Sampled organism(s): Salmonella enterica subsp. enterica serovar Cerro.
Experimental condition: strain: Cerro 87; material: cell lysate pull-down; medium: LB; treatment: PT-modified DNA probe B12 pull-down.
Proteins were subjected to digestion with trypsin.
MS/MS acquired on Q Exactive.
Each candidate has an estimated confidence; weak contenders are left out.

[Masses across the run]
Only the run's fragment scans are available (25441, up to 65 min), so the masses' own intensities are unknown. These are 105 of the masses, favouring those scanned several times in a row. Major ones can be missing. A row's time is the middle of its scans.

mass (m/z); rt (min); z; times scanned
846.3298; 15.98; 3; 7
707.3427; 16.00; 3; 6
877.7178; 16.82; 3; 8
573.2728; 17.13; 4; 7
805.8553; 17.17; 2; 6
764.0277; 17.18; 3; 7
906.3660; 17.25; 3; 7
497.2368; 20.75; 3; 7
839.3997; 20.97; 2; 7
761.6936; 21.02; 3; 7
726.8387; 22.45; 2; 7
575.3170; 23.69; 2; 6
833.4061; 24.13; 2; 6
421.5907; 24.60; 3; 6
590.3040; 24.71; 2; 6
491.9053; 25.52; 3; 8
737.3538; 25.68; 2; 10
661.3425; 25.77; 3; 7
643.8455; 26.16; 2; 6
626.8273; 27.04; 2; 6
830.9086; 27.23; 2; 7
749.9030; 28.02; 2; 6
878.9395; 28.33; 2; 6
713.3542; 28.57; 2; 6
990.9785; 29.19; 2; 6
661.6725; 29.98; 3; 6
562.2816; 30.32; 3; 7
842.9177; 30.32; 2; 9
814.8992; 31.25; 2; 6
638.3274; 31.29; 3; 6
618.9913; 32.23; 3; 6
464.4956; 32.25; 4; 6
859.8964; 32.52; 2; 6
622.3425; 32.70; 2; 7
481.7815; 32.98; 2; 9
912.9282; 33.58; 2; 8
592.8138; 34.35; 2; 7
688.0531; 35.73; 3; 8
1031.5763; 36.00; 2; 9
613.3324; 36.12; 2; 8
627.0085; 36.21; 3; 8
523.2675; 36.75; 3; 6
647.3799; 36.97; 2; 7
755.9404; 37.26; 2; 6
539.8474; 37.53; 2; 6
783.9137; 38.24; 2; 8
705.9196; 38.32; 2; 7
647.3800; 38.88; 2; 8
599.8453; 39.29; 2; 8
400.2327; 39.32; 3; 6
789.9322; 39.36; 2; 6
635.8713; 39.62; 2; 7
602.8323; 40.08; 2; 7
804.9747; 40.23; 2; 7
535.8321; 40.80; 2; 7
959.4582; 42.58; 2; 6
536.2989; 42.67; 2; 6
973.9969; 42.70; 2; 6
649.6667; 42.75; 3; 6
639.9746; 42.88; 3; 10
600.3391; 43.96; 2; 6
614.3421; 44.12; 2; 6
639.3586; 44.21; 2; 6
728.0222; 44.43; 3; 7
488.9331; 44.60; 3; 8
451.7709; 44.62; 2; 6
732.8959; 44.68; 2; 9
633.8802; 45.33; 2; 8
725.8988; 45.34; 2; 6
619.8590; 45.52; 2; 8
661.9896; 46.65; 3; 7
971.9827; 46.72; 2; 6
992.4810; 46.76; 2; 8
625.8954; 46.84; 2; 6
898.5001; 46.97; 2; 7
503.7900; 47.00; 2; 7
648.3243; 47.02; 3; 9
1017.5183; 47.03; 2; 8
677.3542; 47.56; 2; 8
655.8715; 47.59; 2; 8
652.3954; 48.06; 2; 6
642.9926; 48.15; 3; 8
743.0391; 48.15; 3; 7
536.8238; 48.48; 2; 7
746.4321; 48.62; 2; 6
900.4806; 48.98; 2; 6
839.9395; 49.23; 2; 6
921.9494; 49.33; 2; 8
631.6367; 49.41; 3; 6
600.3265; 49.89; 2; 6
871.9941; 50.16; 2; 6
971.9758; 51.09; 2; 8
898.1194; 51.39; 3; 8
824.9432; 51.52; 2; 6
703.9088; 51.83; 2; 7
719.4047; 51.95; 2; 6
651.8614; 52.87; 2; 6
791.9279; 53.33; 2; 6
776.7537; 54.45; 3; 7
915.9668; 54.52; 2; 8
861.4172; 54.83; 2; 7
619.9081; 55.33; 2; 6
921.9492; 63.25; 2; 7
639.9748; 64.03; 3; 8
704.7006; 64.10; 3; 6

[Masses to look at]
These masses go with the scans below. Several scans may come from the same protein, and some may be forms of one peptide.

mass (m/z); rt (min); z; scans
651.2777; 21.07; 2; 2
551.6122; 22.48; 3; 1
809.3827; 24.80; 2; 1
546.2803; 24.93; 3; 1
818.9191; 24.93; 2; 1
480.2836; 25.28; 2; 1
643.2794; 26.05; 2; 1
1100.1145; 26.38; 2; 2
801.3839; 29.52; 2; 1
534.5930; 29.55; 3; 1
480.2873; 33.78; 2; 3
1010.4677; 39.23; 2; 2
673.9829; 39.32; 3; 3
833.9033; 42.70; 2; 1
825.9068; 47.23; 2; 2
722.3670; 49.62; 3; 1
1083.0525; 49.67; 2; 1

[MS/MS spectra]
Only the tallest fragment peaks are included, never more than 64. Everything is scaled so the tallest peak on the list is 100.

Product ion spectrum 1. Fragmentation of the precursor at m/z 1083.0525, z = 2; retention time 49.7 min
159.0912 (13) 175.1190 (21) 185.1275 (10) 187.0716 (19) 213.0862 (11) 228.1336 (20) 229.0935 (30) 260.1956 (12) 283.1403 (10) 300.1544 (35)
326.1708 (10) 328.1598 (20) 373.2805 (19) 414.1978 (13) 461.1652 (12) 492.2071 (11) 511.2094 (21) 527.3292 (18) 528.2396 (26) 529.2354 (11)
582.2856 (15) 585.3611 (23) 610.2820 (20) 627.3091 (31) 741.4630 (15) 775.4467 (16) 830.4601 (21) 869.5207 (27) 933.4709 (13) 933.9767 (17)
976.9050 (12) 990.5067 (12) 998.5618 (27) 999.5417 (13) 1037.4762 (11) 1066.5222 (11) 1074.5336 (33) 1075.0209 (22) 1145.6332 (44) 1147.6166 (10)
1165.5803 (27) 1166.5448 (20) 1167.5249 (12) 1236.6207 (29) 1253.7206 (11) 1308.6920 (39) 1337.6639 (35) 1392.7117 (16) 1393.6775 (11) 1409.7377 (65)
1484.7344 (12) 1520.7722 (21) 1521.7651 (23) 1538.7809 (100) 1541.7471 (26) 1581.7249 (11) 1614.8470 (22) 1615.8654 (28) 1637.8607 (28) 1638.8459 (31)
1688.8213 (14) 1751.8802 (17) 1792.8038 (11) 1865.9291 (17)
Likeliest peptide: DAINNVETYFEQRPDLLK
ID confidence: firm
Interpreted peaks: [(1538.7809, "y12"), (1409.7377, "y11"), (1145.6332, "y9"), (1308.6920, "y10"), (300.1544, "b3"), (1074.5336, "precursor-NH3++"), (627.3091, "b6"), (229.0935, "NN internal"), (1637.8607, "y13"), (998.5618, "y8"), (869.5207, "y7"), (528.2396, "b5"), (1521.7651, "y12-NH3"), (585.3611, "y5"), (1520.7722, "y12-H2O"), (511.2094, "b5-NH3"), (328.1598, "NNV internal"), (228.1336, "IN internal"), (610.2820, "b6-NH3"), (187.0716, "b2"), (373.2805, "y3"), (1751.8802, "y14"), (933.9767, "y15++ isotope"), (1865.9291, "y15"), (1392.7117, "y11-NH3"), (741.4630, "y6"), (933.4709, "y15++"), (414.1978, "b4"), (260.1956, "y2"), (1167.5249, "b10"), (1792.8038, "b15"), (213.0862, "PD internal"), (326.1708, "PDL internal"), (185.1275, "AI internal")]

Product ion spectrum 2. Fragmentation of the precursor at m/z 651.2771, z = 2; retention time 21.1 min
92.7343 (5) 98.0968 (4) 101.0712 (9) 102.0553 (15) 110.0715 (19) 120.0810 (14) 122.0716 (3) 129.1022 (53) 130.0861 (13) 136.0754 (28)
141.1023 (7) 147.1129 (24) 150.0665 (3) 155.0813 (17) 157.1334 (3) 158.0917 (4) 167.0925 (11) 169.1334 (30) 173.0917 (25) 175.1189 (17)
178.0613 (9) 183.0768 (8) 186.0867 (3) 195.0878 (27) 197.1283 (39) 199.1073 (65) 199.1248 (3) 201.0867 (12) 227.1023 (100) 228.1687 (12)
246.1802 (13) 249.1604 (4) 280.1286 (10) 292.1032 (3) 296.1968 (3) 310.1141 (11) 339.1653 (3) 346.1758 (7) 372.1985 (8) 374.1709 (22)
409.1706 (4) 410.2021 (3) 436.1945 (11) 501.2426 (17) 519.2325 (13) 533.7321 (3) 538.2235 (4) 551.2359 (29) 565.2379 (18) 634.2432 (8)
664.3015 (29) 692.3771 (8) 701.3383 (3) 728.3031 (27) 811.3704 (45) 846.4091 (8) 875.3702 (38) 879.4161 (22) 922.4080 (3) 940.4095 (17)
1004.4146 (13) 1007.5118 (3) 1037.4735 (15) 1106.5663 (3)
Likeliest peptide: EAPEFYENM(ox)R
ID confidence: firm
Interpreted peaks: [(811.3704, "y6-CH4SO"), (875.3702, "y6"), (551.2359, "y8++"), (664.3015, "y5-CH4SO"), (136.0754, "immonium Y"), (728.3031, "y5"), (173.0917, "a2"), (374.1709, "PEF internal"), (565.2379, "y4"), (940.4095, "y7-CH4SO"), (175.1189, "y1"), (501.2426, "y4-CH4SO"), (102.0553, "a1"), (1037.4735, "y8-CH4SO"), (120.0810, "immonium F"), (1004.4146, "y7"), (201.0867, "b2"), (436.1945, "y3"), (280.1286, "b3-H2O"), (183.0768, "b2-H2O"), (372.1985, "y3-CH4SO"), (409.1706, "b4-H2O"), (158.0917, "y1-NH3")]

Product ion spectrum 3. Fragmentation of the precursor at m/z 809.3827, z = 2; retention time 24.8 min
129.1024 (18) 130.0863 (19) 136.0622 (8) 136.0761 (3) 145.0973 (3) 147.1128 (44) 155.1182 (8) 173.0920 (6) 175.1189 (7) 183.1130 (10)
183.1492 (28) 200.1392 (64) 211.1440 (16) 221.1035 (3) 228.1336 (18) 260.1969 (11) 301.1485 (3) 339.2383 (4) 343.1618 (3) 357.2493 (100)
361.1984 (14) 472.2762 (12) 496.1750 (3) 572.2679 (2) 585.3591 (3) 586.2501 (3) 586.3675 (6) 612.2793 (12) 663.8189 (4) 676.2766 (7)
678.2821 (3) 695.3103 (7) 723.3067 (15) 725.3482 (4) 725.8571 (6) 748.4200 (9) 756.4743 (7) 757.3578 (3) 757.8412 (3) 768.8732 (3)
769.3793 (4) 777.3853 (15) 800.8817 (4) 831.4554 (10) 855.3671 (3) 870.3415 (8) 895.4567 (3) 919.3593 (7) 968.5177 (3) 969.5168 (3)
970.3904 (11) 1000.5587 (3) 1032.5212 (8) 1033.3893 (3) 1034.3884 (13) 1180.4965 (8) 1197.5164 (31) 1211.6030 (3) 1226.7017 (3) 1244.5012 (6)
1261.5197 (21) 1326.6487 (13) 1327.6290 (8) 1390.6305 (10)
Likeliest peptide: NIDNEHM(ox)YLDPIK
ID confidence: firm
Interpreted peaks: [(357.2493, "y3"), (200.1392, "a2"), (147.1128, "y1"), (1197.5164, "b10-CH4SO"), (183.1492, "PI-CO internal"), (1261.5197, "b10"), (130.0863, "y1-NH3"), (228.1336, "b2"), (129.1024, "y1-H2O"), (211.1440, "PI internal"), (777.3853, "precursor-CH4SO++"), (723.3067, "b6"), (472.2762, "y4"), (260.1969, "y2"), (831.4554, "y7-CH4SO"), (1390.6305, "y11"), (748.4200, "y6"), (870.3415, "b7"), (1032.5212, "y8"), (695.3103, "a6"), (1244.5012, "b10-NH3"), (339.2383, "y3-H2O"), (586.2501, "b5"), (343.1618, "b3"), (136.0761, "immonium Y"), (969.5168, "y8-CH4SO isotope"), (496.1750, "DNEH internal"), (1211.6030, "y10-CH4SO"), (968.5177, "y8-CH4SO"), (1033.3893, "b8"), (585.3591, "y5"), (895.4567, "y7")]

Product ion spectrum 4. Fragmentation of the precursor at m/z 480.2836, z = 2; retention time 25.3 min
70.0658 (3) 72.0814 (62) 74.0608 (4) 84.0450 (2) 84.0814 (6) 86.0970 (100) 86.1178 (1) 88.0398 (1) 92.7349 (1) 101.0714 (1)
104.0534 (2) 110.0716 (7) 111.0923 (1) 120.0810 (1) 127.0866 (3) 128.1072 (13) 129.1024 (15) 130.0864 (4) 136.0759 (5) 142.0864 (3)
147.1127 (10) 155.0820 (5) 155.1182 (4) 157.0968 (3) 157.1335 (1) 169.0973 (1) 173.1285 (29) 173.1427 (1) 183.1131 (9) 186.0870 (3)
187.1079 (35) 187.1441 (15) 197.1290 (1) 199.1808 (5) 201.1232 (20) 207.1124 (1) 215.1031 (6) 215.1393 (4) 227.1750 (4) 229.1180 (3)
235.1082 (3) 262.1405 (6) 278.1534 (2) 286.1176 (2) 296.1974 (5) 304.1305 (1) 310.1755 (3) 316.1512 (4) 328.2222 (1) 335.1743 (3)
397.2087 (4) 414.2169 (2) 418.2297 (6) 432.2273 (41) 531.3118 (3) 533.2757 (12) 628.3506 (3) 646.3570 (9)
Likeliest peptide: VTILTPGMK
ID confidence: firm
Interpreted peaks: [(86.0970, "immonium L/I"), (72.0814, "immonium V"), (432.2273, "y4"), (173.1285, "a2"), (201.1232, "b2"), (187.1441, "TI-CO internal"), (129.1024, "y1-H2O"), (533.2757, "y5"), (147.1127, "y1"), (646.3570, "y6"), (183.1131, "b2-H2O"), (84.0814, "immonium K-NH3"), (199.1808, "IL-CO internal"), (296.1974, "b3-H2O"), (155.0820, "PG internal"), (227.1750, "IL internal"), (215.1393, "TI internal"), (130.0864, "y1-NH3"), (74.0608, "immonium T"), (335.1743, "y3"), (70.0658, "immonium P"), (628.3506, "y6-H2O"), (127.0866, "PG-CO internal"), (278.1534, "y2"), (104.0534, "immonium M"), (414.2169, "y4-H2O"), (197.1290, "TI-H2O internal"), (328.2222, "TIL internal")]

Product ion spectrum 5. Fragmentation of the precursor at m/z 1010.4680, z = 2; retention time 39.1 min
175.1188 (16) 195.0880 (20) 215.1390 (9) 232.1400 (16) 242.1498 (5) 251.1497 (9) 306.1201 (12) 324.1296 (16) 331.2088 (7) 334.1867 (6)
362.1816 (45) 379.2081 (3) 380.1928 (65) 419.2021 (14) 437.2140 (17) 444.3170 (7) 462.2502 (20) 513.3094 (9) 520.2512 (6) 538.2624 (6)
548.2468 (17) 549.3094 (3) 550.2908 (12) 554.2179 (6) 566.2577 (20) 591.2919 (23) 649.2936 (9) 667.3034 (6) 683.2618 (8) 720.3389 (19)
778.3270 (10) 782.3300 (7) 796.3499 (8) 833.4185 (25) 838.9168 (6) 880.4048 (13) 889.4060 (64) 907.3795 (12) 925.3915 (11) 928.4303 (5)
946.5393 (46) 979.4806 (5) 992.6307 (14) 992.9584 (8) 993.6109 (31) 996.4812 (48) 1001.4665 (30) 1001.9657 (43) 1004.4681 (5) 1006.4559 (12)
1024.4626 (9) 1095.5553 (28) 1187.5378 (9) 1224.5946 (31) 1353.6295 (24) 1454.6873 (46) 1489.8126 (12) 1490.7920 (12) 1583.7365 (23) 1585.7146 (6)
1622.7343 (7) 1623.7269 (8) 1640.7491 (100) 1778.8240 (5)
Likeliest peptide: ELHGETEEVYLEEMVGR
ID confidence: tentative
Competing matches: ELHGETEEVYIEEMVGR [tentative]
The I/L forms fit the peaks equally well.
Interpreted peaks, assuming the first: [(1640.7491, "y14"), (380.1928, "b3"), (889.4060, "y15++"), (996.4812, "y8"), (1454.6873, "y12"), (362.1816, "b3-H2O"), (1001.9657, "precursor-NH3++"), (1224.5946, "y10"), (1001.4665, "precursor-H2O++"), (1095.5553, "y9"), (833.4185, "y7"), (1353.6295, "y11"), (591.2919, "y5"), (1583.7365, "y13"), (566.2577, "b5"), (462.2502, "y4"), (195.0880, "HG internal"), (720.3389, "y6"), (437.2140, "b4"), (548.2468, "b5-H2O"), (324.1296, "HGE internal"), (175.1188, "y1"), (232.1400, "y2"), (419.2021, "b4-H2O"), (880.4048, "y15-H2O++"), (306.1201, "HGE-H2O internal"), (1006.4559, "b9-H2O"), (907.3795, "b8-H2O"), (925.3915, "b8"), (215.1390, "a2"), (1024.4626, "b9"), (251.1497, "LH internal"), (1187.5378, "b10"), (649.2936, "b6-H2O"), (1623.7269, "y14-NH3"), (796.3499, "b7"), (1622.7343, "y14-H2O"), (331.2088, "y3"), (538.2624, "a5"), (667.3034, "b6")]

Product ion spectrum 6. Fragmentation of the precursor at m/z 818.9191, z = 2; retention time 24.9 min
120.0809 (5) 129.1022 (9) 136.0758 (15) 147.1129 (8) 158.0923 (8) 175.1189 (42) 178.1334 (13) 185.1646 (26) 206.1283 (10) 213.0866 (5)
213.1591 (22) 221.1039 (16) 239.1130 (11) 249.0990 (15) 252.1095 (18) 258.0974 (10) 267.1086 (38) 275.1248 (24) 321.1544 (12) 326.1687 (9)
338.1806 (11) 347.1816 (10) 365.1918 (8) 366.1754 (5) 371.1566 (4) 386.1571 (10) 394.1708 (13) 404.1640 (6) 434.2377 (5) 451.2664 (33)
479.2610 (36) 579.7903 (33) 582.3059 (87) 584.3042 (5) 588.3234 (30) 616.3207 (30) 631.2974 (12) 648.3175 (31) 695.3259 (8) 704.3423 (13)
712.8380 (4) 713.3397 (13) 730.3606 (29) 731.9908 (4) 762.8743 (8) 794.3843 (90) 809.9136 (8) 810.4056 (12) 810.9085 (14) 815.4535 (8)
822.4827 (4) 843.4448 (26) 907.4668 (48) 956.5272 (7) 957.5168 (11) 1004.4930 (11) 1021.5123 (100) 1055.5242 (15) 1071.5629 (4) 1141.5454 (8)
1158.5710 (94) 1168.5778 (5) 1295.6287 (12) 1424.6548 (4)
Likeliest peptide: LVEHHNLPDLMYR
ID confidence: firm
Interpreted peaks: [(1021.5123, "y8"), (1158.5710, "y9"), (794.3843, "y6"), (582.3059, "y4"), (907.4668, "y7"), (175.1189, "y1"), (267.1086, "EH internal"), (479.2610, "b4"), (451.2664, "a4"), (579.7903, "y9++"), (648.3175, "y10++"), (588.3234, "a5"), (616.3207, "b5"), (730.3606, "b6"), (843.4448, "b7"), (185.1646, "a2"), (275.1248, "HH internal"), (213.1591, "b2"), (252.1095, "HN internal"), (249.0990, "EH-H2O internal"), (1055.5242, "b9"), (136.0758, "immonium Y"), (810.9085, "precursor-NH3++ isotope"), (713.3397, "b6-NH3"), (1295.6287, "y10"), (321.1544, "y2-NH3"), (810.4056, "precursor-NH3++"), (239.1130, "EH-CO internal"), (338.1806, "y2"), (1004.4930, "y8-NH3"), (386.1571, "EHH-H2O internal"), (326.1687, "LPD internal"), (1141.5454, "y9-NH3"), (158.0923, "y1-NH3"), (809.9136, "precursor-H2O++"), (815.4535, "a7"), (365.1918, "HNL internal"), (404.1640, "EHH internal"), (366.1754, "VEH internal"), (213.0866, "PD internal"), (712.8380, "y11++")]

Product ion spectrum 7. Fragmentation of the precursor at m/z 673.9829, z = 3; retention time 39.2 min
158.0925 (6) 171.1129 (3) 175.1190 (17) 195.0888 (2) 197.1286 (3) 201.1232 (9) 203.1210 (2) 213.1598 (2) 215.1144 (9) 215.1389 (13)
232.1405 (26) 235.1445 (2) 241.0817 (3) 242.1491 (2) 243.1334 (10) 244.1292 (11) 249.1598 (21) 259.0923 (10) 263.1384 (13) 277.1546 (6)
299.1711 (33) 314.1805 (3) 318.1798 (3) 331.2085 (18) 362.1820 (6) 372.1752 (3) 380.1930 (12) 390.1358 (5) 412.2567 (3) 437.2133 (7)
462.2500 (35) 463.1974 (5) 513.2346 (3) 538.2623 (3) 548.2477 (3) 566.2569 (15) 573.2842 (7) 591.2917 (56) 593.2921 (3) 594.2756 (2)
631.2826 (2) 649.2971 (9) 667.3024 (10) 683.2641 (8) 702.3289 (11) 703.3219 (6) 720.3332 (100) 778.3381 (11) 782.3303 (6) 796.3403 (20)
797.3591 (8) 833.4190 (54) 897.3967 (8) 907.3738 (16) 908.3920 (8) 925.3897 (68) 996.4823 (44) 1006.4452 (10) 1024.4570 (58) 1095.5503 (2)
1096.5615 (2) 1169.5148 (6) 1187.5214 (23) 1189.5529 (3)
Likeliest peptide: ELHGETEEVYLEEMVGR
ID confidence: tentative
Competing matches: ELHGETEEVYIEEMVGR [tentative]
The I/L forms fit the peaks equally well.
Interpreted peaks, assuming the first: [(720.3332, "y6"), (925.3897, "b8"), (1024.4570, "b9"), (591.2917, "y5"), (833.4190, "y7"), (996.4823, "y8"), (462.2500, "y4"), (232.1405, "y2"), (1187.5214, "b10"), (249.1598, "YL-CO internal"), (796.3403, "b7"), (331.2085, "y3"), (175.1190, "y1"), (907.3738, "b8-H2O"), (566.2569, "b5"), (263.1384, "VY internal"), (215.1389, "a2"), (380.1930, "b3"), (778.3381, "b7-H2O"), (702.3289, "y6-H2O"), (243.1334, "b2"), (1006.4452, "b9-H2O"), (667.3024, "b6"), (259.0923, "EE internal"), (649.2971, "b6-H2O"), (215.1144, "y2-NH3"), (897.3967, "a8"), (437.2133, "b4"), (573.2842, "y5-H2O"), (362.1820, "b3-H2O"), (158.0925, "y1-NH3"), (277.1546, "YL internal"), (1169.5148, "b10-H2O"), (390.1358, "EEM internal"), (463.1974, "b8++"), (372.1752, "LEE internal"), (241.0817, "EE-H2O internal"), (314.1805, "y3-NH3"), (548.2477, "b5-H2O"), (538.2623, "a5"), (195.0888, "HG internal"), (235.1445, "VY-CO internal"), (1096.5615, "y9 isotope"), (1095.5503, "y9")]

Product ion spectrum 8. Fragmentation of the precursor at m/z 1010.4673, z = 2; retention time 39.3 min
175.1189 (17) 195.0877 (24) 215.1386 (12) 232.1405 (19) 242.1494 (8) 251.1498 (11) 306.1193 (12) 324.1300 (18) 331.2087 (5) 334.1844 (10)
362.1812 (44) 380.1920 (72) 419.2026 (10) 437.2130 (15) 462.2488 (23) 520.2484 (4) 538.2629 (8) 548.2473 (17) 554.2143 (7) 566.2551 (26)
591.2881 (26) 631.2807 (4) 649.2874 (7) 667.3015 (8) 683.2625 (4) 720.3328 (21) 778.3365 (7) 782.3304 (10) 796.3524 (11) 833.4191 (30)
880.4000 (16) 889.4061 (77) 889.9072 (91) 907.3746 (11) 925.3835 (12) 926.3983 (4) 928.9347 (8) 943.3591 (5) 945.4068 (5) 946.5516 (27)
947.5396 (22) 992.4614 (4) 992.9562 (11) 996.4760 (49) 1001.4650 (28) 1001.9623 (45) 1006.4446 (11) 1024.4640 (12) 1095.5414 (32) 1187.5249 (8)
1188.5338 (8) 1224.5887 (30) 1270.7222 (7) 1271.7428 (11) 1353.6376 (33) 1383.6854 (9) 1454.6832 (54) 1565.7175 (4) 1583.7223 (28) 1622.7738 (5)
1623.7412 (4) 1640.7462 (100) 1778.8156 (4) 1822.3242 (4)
Likeliest peptide: ELHGETEEVYLEEMVGR
ID confidence: tentative
Competing matches: ELHGETEEVYIEEMVGR [tentative]
The I/L forms fit the peaks equally well.
Interpreted peaks, assuming the first: [(1640.7462, "y14"), (889.9072, "y15++ isotope"), (889.4061, "y15++"), (380.1920, "b3"), (1454.6832, "y12"), (996.4760, "y8"), (1001.9623, "precursor-NH3++"), (362.1812, "b3-H2O"), (1353.6376, "y11"), (1095.5414, "y9"), (833.4191, "y7"), (1224.5887, "y10"), (1001.4650, "precursor-H2O++"), (1583.7223, "y13"), (591.2881, "y5"), (566.2551, "b5"), (195.0877, "HG internal"), (462.2488, "y4"), (720.3328, "y6"), (232.1405, "y2"), (324.1300, "HGE internal"), (548.2473, "b5-H2O"), (175.1189, "y1"), (880.4000, "y15-H2O++"), (437.2130, "b4"), (925.3835, "b8"), (306.1193, "HGE-H2O internal"), (215.1386, "a2"), (1024.4640, "b9"), (907.3746, "b8-H2O"), (796.3524, "b7"), (1006.4446, "b9-H2O"), (251.1498, "LH internal"), (419.2026, "b4-H2O"), (1188.5338, "b10 isotope"), (667.3015, "b6"), (538.2629, "a5"), (1187.5249, "b10"), (649.2874, "b6-H2O"), (778.3365, "b7-H2O"), (331.2087, "y3"), (1565.7175, "y13-H2O")]

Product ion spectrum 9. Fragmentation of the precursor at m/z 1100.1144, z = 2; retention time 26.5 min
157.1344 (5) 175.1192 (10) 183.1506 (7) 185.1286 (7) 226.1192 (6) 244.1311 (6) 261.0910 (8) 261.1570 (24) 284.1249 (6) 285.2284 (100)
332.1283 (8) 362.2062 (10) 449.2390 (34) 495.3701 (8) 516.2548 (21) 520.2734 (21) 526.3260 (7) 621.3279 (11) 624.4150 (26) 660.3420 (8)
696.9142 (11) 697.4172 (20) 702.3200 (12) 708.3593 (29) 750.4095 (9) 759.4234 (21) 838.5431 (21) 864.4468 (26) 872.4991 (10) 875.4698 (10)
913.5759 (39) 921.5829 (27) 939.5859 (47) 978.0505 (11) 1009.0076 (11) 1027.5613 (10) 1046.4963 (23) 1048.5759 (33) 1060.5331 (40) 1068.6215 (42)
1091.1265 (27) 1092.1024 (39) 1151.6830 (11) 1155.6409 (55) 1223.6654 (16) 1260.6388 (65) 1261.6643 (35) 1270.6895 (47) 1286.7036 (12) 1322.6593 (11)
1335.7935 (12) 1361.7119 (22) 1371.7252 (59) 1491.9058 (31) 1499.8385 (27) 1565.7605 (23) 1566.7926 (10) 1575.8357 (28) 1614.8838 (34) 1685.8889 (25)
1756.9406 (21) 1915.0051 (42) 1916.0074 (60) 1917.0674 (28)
Likeliest peptide: not identified
A peptide near this m/z would explain some peaks: AIMEAADKTDSPVIVQASAGAR/2 at m/z 1101.06, with y1 175.1192, b2 185.1286, y7 660.3420, y9 872.4991, y11 1068.6215, y12 1155.6409, y14 1371.7252, y17 1685.8889

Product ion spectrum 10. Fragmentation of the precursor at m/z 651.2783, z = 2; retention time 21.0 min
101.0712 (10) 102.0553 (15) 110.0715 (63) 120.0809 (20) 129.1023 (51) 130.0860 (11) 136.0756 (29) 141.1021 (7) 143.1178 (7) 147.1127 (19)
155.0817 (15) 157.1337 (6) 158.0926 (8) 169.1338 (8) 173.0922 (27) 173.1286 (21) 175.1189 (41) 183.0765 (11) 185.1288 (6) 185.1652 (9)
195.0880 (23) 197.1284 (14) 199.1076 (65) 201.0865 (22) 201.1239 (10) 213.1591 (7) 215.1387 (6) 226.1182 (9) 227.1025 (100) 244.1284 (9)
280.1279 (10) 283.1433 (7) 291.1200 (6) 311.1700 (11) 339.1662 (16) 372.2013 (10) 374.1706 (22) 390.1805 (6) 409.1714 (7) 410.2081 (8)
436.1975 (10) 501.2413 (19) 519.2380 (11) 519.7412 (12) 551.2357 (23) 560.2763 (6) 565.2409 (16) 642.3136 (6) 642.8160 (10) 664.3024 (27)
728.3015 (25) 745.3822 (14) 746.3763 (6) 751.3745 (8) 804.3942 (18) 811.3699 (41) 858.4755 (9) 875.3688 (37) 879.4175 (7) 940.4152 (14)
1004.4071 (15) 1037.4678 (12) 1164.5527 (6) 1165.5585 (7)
The same precursor as scan 2 and at about the same time. Shared peaks include that scan's b2, y1, y3, y4, y5, y6, y7 and y8++.
Likeliest peptide: EAPEFYENM(ox)R
ID confidence: firm
Interpreted peaks: [(175.1189, "y1"), (811.3699, "y6-CH4SO"), (875.3688, "y6"), (136.0756, "immonium Y"), (173.0922, "a2"), (664.3024, "y5-CH4SO"), (728.3015, "y5"), (551.2357, "y8++"), (374.1706, "PEF internal"), (201.0865, "b2"), (120.0809, "immonium F"), (501.2413, "y4-CH4SO"), (565.2409, "y4"), (102.0553, "a1"), (1004.4071, "y7"), (940.4152, "y7-CH4SO"), (519.7412, "y8-CH4SO++ isotope"), (1037.4678, "y8-CH4SO"), (183.0765, "b2-H2O"), (519.2380, "y8-CH4SO++"), (280.1279, "b3-H2O"), (436.1975, "y3"), (372.2013, "y3-CH4SO"), (158.0926, "y1-NH3"), (409.1714, "b4-H2O")]

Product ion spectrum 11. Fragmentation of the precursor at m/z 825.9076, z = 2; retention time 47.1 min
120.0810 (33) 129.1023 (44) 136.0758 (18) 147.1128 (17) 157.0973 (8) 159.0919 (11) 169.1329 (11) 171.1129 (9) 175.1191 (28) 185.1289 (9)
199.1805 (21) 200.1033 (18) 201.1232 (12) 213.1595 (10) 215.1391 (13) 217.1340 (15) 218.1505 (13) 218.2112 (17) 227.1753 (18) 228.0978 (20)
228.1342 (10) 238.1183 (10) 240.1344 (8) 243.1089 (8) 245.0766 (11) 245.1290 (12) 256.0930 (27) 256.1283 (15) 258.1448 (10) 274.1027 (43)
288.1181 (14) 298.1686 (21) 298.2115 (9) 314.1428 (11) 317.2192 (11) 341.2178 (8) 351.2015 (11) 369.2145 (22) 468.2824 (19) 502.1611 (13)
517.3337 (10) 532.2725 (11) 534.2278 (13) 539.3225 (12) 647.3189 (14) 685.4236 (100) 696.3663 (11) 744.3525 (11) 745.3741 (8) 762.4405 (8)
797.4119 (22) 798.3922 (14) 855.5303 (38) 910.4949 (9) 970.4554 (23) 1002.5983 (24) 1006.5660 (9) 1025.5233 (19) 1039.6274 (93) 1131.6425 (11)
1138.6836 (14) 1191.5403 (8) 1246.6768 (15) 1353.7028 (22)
Likeliest peptide: DGTMDEFGIPASLVAK
ID confidence: firm
Interpreted peaks: [(685.4236, "y7"), (129.1023, "y1-H2O"), (274.1027, "b3"), (855.5303, "y9"), (120.0810, "immonium F"), (256.0930, "b3-H2O"), (1002.5983, "y10"), (369.2145, "IPAS internal"), (468.2824, "PASLV internal"), (147.1128, "y1"), (256.1283, "PAS internal"), (1246.6768, "y12"), (502.1611, "b5-H2O"), (218.1505, "y2"), (539.3225, "PASLVA internal"), (201.1232, "y2-NH3"), (317.2192, "y3"), (1131.6425, "y11"), (238.1183, "PAS-H2O internal"), (517.3337, "y5")]

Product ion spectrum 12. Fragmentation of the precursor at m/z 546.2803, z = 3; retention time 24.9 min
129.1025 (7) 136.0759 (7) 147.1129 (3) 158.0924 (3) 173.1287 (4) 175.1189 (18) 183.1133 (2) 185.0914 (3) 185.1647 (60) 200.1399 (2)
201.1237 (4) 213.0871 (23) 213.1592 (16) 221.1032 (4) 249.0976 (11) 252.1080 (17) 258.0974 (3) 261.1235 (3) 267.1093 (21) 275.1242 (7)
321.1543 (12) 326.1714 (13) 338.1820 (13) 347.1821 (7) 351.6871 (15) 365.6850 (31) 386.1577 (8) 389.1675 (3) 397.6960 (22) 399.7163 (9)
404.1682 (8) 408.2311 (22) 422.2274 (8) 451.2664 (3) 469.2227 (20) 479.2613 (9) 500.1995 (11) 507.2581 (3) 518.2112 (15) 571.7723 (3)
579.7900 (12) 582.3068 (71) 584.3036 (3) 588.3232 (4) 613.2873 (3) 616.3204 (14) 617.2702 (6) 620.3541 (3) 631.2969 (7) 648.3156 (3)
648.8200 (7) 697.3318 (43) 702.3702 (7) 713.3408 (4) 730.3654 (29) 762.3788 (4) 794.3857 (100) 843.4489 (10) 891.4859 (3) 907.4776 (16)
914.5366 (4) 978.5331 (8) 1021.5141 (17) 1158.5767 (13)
Same neutral mass as scan 6, in a different charge state and at about the same time. The peaks in common include scan 6's y2, y4, y6, y7, y8, y9, y9++ and y10++.
Likeliest peptide: LVEHHNLPDLMYR
ID confidence: firm
Interpreted peaks: [(794.3857, "y6"), (582.3068, "y4"), (185.1647, "a2"), (697.3318, "y5"), (365.6850, "b6++"), (730.3654, "b6"), (213.0871, "PD internal"), (397.6960, "y6++"), (267.1093, "EH internal"), (469.2227, "y3"), (175.1189, "y1"), (252.1080, "HN internal"), (1021.5141, "y8"), (907.4776, "y7"), (213.1592, "b2"), (518.2112, "EHHN internal"), (616.3204, "b5"), (338.1820, "y2"), (326.1714, "LPD internal"), (1158.5767, "y9"), (579.7900, "y9++"), (321.1543, "y2-NH3"), (249.0976, "EH-H2O internal"), (843.4489, "b7"), (479.2613, "b4"), (386.1577, "EHH-H2O internal"), (404.1682, "EHH internal"), (422.2274, "b7++"), (275.1242, "HH internal"), (702.3702, "a6"), (136.0759, "immonium Y"), (588.3232, "a5"), (762.3788, "y12++"), (713.3408, "b6-NH3"), (185.0914, "PD-CO internal"), (158.0924, "y1-NH3"), (451.2664, "a4"), (648.3156, "y10++"), (389.1675, "HHN internal")]

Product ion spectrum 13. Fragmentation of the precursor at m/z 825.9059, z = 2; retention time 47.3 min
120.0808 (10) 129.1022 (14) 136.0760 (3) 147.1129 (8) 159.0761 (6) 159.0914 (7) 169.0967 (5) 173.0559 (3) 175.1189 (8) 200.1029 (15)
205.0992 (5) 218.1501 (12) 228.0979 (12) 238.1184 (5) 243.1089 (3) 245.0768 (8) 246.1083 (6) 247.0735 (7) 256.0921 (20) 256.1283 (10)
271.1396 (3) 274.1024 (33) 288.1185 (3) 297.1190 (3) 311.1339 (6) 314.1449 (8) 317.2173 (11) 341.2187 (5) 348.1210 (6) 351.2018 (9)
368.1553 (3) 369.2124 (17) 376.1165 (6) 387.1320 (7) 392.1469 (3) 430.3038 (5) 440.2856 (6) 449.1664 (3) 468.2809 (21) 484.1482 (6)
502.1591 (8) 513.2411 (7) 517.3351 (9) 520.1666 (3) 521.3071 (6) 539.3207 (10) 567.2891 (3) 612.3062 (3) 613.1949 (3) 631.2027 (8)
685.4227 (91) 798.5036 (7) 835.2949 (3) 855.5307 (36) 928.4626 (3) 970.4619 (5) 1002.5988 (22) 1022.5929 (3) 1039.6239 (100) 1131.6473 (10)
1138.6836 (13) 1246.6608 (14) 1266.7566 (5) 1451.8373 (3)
Same precursor as scan 11 and at about the same time. The peaks in common include scan 11's y2, y3, y5, y7, y9, y10, y11 and y12.
Likeliest peptide: DGTMDEFGIPASLVAK
ID confidence: firm
Interpreted peaks: [(685.4227, "y7"), (855.5307, "y9"), (274.1024, "b3"), (1002.5988, "y10"), (468.2809, "PASLV internal"), (256.0921, "b3-H2O"), (369.2124, "IPAS internal"), (129.1022, "y1-H2O"), (1246.6608, "y12"), (218.1501, "y2"), (317.2173, "y3"), (256.1283, "PAS internal"), (1131.6473, "y11"), (120.0808, "immonium F"), (539.3207, "PASLVA internal"), (517.3351, "y5"), (147.1129, "y1"), (245.0768, "DE internal"), (631.2027, "b6-H2O"), (502.1591, "b5-H2O"), (387.1320, "b4-H2O"), (247.0735, "MD internal"), (798.5036, "y8"), (376.1165, "MDE internal"), (159.0761, "GT internal"), (246.1083, "a3"), (348.1210, "TMD internal"), (205.0992, "FG internal"), (238.1184, "PAS-H2O internal"), (430.3038, "y4"), (169.0967, "PA internal"), (392.1469, "DEF internal"), (520.1666, "b5"), (449.1664, "DEFG internal"), (835.2949, "b8-H2O"), (173.0559, "b2")]

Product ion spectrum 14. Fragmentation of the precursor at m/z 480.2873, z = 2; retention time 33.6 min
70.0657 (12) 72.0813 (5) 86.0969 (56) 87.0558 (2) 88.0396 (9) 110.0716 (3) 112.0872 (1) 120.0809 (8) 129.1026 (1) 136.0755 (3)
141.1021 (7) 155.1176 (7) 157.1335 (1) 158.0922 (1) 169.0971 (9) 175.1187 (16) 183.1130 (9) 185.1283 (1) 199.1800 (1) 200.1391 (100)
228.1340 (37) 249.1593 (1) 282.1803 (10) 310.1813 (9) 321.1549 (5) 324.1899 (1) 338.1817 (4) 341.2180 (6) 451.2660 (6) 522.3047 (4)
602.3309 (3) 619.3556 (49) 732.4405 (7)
Likeliest peptide: NILPALYR
ID confidence: firm
Interpreted peaks: [(200.1391, "a2"), (86.0969, "immonium L/I"), (619.3556, "y5"), (228.1340, "b2"), (175.1187, "y1"), (70.0657, "immonium P"), (282.1803, "LPA internal"), (310.1813, "y5++"), (169.0971, "PA internal"), (141.1021, "PA-CO internal"), (732.4405, "y6"), (341.2180, "b3"), (451.2660, "y3"), (321.1549, "y2-NH3"), (522.3047, "y4"), (338.1817, "y2"), (136.0755, "immonium Y"), (602.3309, "y5-NH3"), (87.0558, "a1"), (158.0922, "y1-NH3"), (112.0872, "immonium R-NH3"), (185.1283, "AL internal"), (324.1899, "b3-NH3"), (157.1335, "AL-CO internal")]

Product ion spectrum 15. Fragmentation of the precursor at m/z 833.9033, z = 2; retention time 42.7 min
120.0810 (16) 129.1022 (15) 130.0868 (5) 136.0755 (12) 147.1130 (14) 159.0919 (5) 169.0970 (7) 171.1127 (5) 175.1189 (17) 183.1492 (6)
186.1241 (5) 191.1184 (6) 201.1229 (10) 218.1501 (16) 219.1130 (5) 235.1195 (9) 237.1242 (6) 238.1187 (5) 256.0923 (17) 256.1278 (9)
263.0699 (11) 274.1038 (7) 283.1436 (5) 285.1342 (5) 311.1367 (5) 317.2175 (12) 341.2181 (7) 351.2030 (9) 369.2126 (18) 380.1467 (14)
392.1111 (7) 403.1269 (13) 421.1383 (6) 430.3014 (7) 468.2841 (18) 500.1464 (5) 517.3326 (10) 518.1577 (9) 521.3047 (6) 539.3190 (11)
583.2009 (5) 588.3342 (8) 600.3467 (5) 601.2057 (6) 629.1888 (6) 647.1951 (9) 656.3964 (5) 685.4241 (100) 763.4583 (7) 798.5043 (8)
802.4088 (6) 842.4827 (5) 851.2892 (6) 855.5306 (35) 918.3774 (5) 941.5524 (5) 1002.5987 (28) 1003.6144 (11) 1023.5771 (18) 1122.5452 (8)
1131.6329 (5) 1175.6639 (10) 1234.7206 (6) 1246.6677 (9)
Against scan 11, this peptide measures about 15.99 Da heavier. Shared peaks include that scan's y2, y3, y5, y7, y9, y10, y11 and y12.
Likeliest peptide: DGTM(ox)DEFGIPASLVAK
ID confidence: firm
Interpreted peaks: [(685.4241, "y7"), (855.5306, "y9"), (1002.5987, "y10"), (468.2841, "PASLV internal"), (369.2126, "IPAS internal"), (256.0923, "b3-H2O"), (218.1501, "y2"), (120.0810, "immonium F"), (129.1022, "y1-H2O"), (147.1130, "y1"), (403.1269, "b4-H2O"), (317.2175, "y3"), (539.3190, "PASLVA internal"), (263.0699, "M(ox)D internal"), (201.1229, "y2-NH3"), (517.3326, "y5"), (256.1278, "PAS internal"), (518.1577, "b5-H2O"), (1246.6677, "y12"), (647.1951, "b6-H2O"), (798.5043, "y8"), (392.1111, "M(ox)DE internal"), (430.3014, "y4"), (169.0970, "PA internal"), (274.1038, "b3"), (421.1383, "b4"), (851.2892, "b8-H2O"), (601.2057, "b6-CH4SO"), (1131.6329, "y11"), (130.0868, "y1-NH3"), (171.1127, "GI internal"), (238.1187, "PAS-H2O internal"), (918.3774, "b9-CH4SO")]

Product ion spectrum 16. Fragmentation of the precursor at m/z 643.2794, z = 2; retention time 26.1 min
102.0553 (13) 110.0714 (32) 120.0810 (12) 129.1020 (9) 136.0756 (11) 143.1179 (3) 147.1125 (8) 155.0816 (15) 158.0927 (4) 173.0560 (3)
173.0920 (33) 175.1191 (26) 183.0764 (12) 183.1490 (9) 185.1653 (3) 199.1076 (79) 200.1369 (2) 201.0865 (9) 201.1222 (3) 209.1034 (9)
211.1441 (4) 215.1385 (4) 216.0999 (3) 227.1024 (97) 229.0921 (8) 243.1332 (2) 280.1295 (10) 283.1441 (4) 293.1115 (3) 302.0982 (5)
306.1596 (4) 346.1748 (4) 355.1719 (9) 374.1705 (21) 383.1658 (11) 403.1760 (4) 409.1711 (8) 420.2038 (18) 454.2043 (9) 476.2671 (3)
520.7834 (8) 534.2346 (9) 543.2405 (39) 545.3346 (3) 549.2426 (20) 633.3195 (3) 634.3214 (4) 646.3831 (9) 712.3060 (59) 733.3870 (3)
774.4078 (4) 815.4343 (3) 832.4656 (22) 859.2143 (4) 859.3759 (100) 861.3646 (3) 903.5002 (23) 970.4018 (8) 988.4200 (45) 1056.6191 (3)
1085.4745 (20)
Relative to scan 2, this peptide measures about 16.00 Da lighter. Shared peaks include that scan's b2 and y1. Shifted by that mass: that scan's y3 to 420.2038, y4 to 549.2426, y5 to 712.3060, y6 to 859.3759, y7 to 988.4200.
Likeliest peptide: EAPEFYENMR
ID confidence: firm
Interpreted peaks: [(859.3759, "y6"), (227.1024, "PE internal"), (199.1076, "PE-CO internal"), (712.3060, "y5"), (988.4200, "y7"), (543.2405, "y8++"), (173.0920, "a2"), (175.1191, "y1"), (374.1705, "PEF internal"), (549.2426, "y4"), (1085.4745, "y8"), (420.2038, "y3"), (102.0553, "a1"), (120.0810, "immonium F"), (183.0764, "b2-H2O"), (136.0756, "immonium Y"), (280.1295, "b3-H2O"), (201.0865, "b2"), (534.2346, "y8-H2O++"), (970.4018, "y7-H2O"), (409.1711, "b4-H2O"), (306.1596, "y2"), (158.0927, "y1-NH3"), (403.1760, "y3-NH3"), (293.1115, "YE internal")]

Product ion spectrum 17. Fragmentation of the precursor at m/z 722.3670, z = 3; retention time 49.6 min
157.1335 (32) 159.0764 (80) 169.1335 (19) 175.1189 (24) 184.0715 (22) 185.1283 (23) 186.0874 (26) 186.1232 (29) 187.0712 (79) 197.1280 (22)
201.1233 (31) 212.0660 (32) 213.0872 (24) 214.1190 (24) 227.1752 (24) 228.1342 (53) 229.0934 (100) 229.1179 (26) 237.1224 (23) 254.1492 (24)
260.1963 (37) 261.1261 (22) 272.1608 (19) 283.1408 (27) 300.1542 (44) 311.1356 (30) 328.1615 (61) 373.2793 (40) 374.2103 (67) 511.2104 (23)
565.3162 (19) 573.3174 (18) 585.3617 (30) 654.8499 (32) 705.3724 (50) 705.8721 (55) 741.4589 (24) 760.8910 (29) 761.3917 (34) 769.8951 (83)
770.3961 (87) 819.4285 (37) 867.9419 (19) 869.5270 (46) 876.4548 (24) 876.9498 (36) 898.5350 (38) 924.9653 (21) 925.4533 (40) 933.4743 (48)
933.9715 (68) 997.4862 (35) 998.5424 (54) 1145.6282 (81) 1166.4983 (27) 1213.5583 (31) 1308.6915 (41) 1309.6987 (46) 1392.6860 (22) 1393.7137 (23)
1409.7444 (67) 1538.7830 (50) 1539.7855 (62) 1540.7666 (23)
The same neutral mass as scan 1, in a different charge state and at about the same time. Shared peaks include scan 1's y5, y6, y7, y9, y10, y11, y12 and y15++.
Likeliest peptide: DAINNVETYFEQRPDLLK
ID confidence: firm
Interpreted peaks: [(229.0934, "NN internal"), (770.3961, "y12++ isotope"), (769.8951, "y12++"), (1145.6282, "y9"), (159.0764, "a2"), (187.0712, "b2"), (933.9715, "y15++ isotope"), (1409.7444, "y11"), (1539.7855, "y12 isotope"), (328.1615, "NNV internal"), (705.8721, "y11++ isotope"), (228.1342, "IN internal"), (1538.7830, "y12"), (705.3724, "y11++"), (933.4743, "y15++"), (869.5270, "y7"), (1309.6987, "y10 isotope"), (300.1542, "b3"), (1308.6915, "y10"), (373.2793, "y3"), (260.1963, "y2"), (819.4285, "y13++"), (876.9498, "y14++ isotope"), (761.3917, "y12-H2O++ isotope"), (157.1335, "AI-CO internal"), (654.8499, "y10++"), (201.1233, "VE-CO internal"), (585.3617, "y5"), (186.1232, "NV-CO internal"), (760.8910, "y12-H2O++"), (229.1179, "VE internal"), (214.1190, "NV internal"), (213.0872, "PD internal"), (741.4589, "y6"), (227.1752, "LL internal"), (876.4548, "y14++"), (511.2104, "b5-NH3"), (185.1283, "AI internal"), (924.9653, "y15-NH3++"), (272.1608, "a3"), (867.9419, "y14-NH3++"), (573.3174, "y9++")]

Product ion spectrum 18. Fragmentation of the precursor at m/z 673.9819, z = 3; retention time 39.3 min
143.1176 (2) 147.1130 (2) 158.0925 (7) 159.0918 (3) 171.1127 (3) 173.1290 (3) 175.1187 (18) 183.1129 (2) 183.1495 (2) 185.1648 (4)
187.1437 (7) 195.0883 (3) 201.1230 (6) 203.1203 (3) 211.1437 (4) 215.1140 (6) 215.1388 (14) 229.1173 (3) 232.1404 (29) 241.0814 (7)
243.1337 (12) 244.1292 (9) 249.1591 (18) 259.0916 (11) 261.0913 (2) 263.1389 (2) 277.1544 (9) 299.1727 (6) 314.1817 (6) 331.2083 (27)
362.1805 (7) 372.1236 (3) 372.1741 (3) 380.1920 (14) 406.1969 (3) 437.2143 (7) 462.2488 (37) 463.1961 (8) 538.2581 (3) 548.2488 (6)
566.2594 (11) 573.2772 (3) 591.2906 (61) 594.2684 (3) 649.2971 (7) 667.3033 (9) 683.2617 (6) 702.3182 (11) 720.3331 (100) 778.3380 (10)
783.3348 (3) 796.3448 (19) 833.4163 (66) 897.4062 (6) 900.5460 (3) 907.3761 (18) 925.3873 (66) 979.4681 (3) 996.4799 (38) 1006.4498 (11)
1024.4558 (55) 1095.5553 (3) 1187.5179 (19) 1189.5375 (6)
Likeliest peptide: ELHGETEEVYLEEMVGR
ID confidence: tentative
Competing matches: ELHGETEEVYIEEMVGR [tentative]
The I/L forms fit the peaks equally well.
Interpreted peaks, assuming the first: [(720.3331, "y6"), (833.4163, "y7"), (925.3873, "b8"), (591.2906, "y5"), (1024.4558, "b9"), (996.4799, "y8"), (462.2488, "y4"), (232.1404, "y2"), (331.2083, "y3"), (1187.5179, "b10"), (796.3448, "b7"), (175.1187, "y1"), (249.1591, "YL-CO internal"), (907.3761, "b8-H2O"), (215.1388, "a2"), (380.1920, "b3"), (243.1337, "b2"), (566.2594, "b5"), (1006.4498, "b9-H2O"), (259.0916, "EE internal"), (702.3182, "y6-H2O"), (778.3380, "b7-H2O"), (667.3033, "b6"), (277.1544, "YL internal"), (463.1961, "b8++"), (362.1805, "b3-H2O"), (437.2143, "b4"), (158.0925, "y1-NH3"), (241.0814, "EE-H2O internal"), (649.2971, "b6-H2O"), (548.2488, "b5-H2O"), (215.1140, "y2-NH3"), (201.1230, "EV-CO internal"), (314.1817, "y3-NH3"), (195.0883, "HG internal"), (406.1969, "YLE internal"), (1095.5553, "y9"), (372.1741, "LEE internal"), (538.2581, "a5"), (594.2684, "b10++"), (229.1173, "EV internal"), (573.2772, "y5-H2O"), (261.0913, "EM internal"), (263.1389, "VY internal")]

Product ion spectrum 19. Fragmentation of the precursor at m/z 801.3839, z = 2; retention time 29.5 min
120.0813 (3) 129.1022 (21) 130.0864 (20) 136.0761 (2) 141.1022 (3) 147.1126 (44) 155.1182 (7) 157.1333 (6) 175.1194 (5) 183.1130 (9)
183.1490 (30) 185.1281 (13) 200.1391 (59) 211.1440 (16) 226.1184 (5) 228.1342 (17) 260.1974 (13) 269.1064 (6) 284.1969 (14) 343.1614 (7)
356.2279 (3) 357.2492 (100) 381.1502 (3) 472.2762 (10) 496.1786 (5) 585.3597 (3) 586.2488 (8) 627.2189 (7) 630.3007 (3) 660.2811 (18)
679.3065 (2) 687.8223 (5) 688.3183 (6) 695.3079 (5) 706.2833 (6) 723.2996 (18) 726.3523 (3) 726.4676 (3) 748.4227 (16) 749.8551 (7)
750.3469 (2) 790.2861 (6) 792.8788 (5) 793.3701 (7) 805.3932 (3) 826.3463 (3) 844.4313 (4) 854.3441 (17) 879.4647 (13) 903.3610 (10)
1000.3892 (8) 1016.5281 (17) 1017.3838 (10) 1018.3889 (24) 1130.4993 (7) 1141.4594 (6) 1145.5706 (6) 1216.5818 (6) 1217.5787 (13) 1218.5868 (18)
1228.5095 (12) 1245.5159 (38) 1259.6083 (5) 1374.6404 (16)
Relative to scan 3, the neutral mass is about 16.00 Da lighter. The peaks in common include that scan's b5, b6, y1, y2, y3, y4, y5 and y6. Shifted by that mass: that scan's b7 to 854.3441, b10 to 1245.5159, y7 to 879.4647, y8 to 1016.5281, y11 to 1374.6404.
Likeliest peptide: NIDNEHMYLDPIK
ID confidence: firm
Interpreted peaks: [(357.2492, "y3"), (200.1391, "a2"), (147.1126, "y1"), (1245.5159, "b10"), (183.1490, "PI-CO internal"), (129.1022, "y1-H2O"), (130.0864, "y1-NH3"), (723.2996, "b6"), (854.3441, "b7"), (1016.5281, "y8"), (228.1342, "b2"), (211.1440, "PI internal"), (748.4227, "y6"), (1374.6404, "y11"), (260.1974, "y2"), (879.4647, "y7"), (472.2762, "y4"), (1000.3892, "b8-NH3"), (586.2488, "b5"), (1130.4993, "b9"), (343.1614, "b3"), (269.1064, "HM internal"), (1145.5706, "y9"), (706.2833, "b6-NH3"), (688.3183, "y11++ isotope"), (695.3079, "a6"), (687.8223, "y11++"), (1259.6083, "y10"), (792.8788, "precursor-NH3++"), (496.1786, "DNEH internal"), (381.1502, "NEH internal"), (585.3597, "y5"), (826.3463, "a7"), (630.3007, "y10++"), (136.0761, "immonium Y"), (679.3065, "y11-NH3++")]

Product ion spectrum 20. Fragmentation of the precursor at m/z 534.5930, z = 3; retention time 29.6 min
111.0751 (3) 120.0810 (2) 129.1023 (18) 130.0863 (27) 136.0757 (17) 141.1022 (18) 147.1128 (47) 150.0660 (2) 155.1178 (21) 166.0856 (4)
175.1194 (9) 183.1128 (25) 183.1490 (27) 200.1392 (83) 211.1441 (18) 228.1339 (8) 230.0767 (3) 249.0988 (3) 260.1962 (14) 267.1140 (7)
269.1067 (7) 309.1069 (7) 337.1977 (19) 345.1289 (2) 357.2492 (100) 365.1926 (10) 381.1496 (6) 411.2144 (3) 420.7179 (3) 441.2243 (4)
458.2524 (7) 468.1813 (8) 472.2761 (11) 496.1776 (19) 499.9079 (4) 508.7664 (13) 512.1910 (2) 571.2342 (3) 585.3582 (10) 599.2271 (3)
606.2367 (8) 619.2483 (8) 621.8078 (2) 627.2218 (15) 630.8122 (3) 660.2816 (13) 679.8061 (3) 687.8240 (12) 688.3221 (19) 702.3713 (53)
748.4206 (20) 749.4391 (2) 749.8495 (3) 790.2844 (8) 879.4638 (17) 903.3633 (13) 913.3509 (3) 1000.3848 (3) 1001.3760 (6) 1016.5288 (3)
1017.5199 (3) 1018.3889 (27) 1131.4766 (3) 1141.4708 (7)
Same neutral mass as scan 19, at another charge and at about the same time. The peaks in common include scan 19's y2, y3, y4, y5, y6, y7, y8 and y11++.
Likeliest peptide: NIDNEHMYLDPIK
ID confidence: firm
Interpreted peaks: [(357.2492, "y3"), (200.1392, "a2"), (147.1128, "y1"), (130.0863, "y1-NH3"), (183.1490, "PI-CO internal"), (748.4206, "y6"), (688.3221, "y11++ isotope"), (496.1776, "DNEH internal"), (211.1441, "PI internal"), (129.1023, "y1-H2O"), (136.0757, "immonium Y"), (879.4638, "y7"), (260.1962, "y2"), (508.7664, "y8++"), (687.8240, "y11++"), (472.2761, "y4"), (585.3582, "y5"), (228.1339, "b2"), (269.1067, "HM internal"), (381.1496, "NEH internal"), (230.0767, "DN internal"), (1016.5288, "y8"), (1000.3848, "b8-NH3"), (512.1910, "NEHM internal")]

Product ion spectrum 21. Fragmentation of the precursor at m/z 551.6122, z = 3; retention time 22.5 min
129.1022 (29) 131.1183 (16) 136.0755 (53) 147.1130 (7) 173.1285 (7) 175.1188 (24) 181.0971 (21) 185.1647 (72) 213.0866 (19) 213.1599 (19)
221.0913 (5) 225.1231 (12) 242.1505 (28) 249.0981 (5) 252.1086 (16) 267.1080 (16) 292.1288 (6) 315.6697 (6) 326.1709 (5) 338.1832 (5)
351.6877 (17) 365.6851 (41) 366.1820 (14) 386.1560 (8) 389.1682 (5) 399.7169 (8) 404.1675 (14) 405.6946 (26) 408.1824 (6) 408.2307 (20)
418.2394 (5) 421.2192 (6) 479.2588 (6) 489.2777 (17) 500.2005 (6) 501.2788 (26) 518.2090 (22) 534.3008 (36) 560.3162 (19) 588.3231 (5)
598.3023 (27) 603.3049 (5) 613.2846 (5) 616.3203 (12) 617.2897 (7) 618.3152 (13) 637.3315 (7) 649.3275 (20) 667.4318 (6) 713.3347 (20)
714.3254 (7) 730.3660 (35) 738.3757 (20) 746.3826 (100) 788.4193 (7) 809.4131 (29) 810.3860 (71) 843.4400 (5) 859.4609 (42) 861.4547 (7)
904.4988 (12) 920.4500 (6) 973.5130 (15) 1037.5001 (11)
Against scan 6, the neutral mass is about 15.99 Da heavier. The peaks in common include that scan's b2, b4, b5, b6, b7, y1 and y2. Shifted by that mass: that scan's y4 to 598.3023, y6 to 810.3860, y8 to 1037.5001.
Likeliest peptide: LVEHHNLPDLM(ox)YR
ID confidence: firm
Interpreted peaks: [(746.3826, "y6-CH4SO"), (185.1647, "a2"), (810.3860, "y6"), (136.0755, "immonium Y"), (365.6851, "b6++"), (534.3008, "y4-CH4SO"), (730.3660, "b6"), (598.3023, "y4"), (405.6946, "y6++"), (175.1188, "y1"), (518.2090, "EHHN internal"), (713.3347, "y5"), (649.3275, "b11-H2O++"), (213.1599, "b2"), (973.5130, "y8-CH4SO"), (404.1675, "EHH internal"), (616.3203, "b5"), (1037.5001, "y8"), (386.1560, "EHH-H2O internal"), (421.2192, "y3-CH4SO"), (479.2588, "b4"), (588.3231, "a5"), (843.4400, "b7"), (389.1682, "HHN internal"), (326.1709, "LPD internal"), (338.1832, "y2")]

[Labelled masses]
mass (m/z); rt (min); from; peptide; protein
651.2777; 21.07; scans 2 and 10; EAPEFYENM(ox)R; cadA
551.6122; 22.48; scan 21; LVEHHNLPDLM(ox)YR; cadA
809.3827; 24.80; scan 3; NIDNEHM(ox)YLDPIK; cadA
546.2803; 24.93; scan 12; LVEHHNLPDLMYR; cadA
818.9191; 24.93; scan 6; LVEHHNLPDLMYR; cadA
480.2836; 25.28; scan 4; VTILTPGMK; cadA
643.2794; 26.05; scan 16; EAPEFYENMR; cadA
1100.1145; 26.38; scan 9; unknown; -
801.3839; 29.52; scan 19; NIDNEHMYLDPIK; cadA
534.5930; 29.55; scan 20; NIDNEHMYLDPIK; cadA
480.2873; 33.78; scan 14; NILPALYR; cadA
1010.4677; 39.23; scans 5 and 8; ELHGETEEVYLEEMVGR (I or L uncertain); cadA
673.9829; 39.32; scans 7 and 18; ELHGETEEVYLEEMVGR (I or L uncertain); cadA
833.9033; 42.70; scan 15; DGTM(ox)DEFGIPASLVAK; cadA
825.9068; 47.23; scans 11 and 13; DGTMDEFGIPASLVAK; cadA
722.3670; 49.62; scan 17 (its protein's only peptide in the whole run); DAINNVETYFEQRPDLLK; pitA (rests on one peptide)
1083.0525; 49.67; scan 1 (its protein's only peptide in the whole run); DAINNVETYFEQRPDLLK; pitA (rests on one peptide)

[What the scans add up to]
- Scans 2, 3, 4, 5, 6, 7, 8, 10, 11, 12, 13, 14, 15, 16, 18, 19, 20 and 21: 7 peptides of Inducible lysine decarboxylase (cadA, P0A1Z0). These scans cover residues 478-499, 501-516, 568-585, 596-608 and 627-643 of its 714 residues.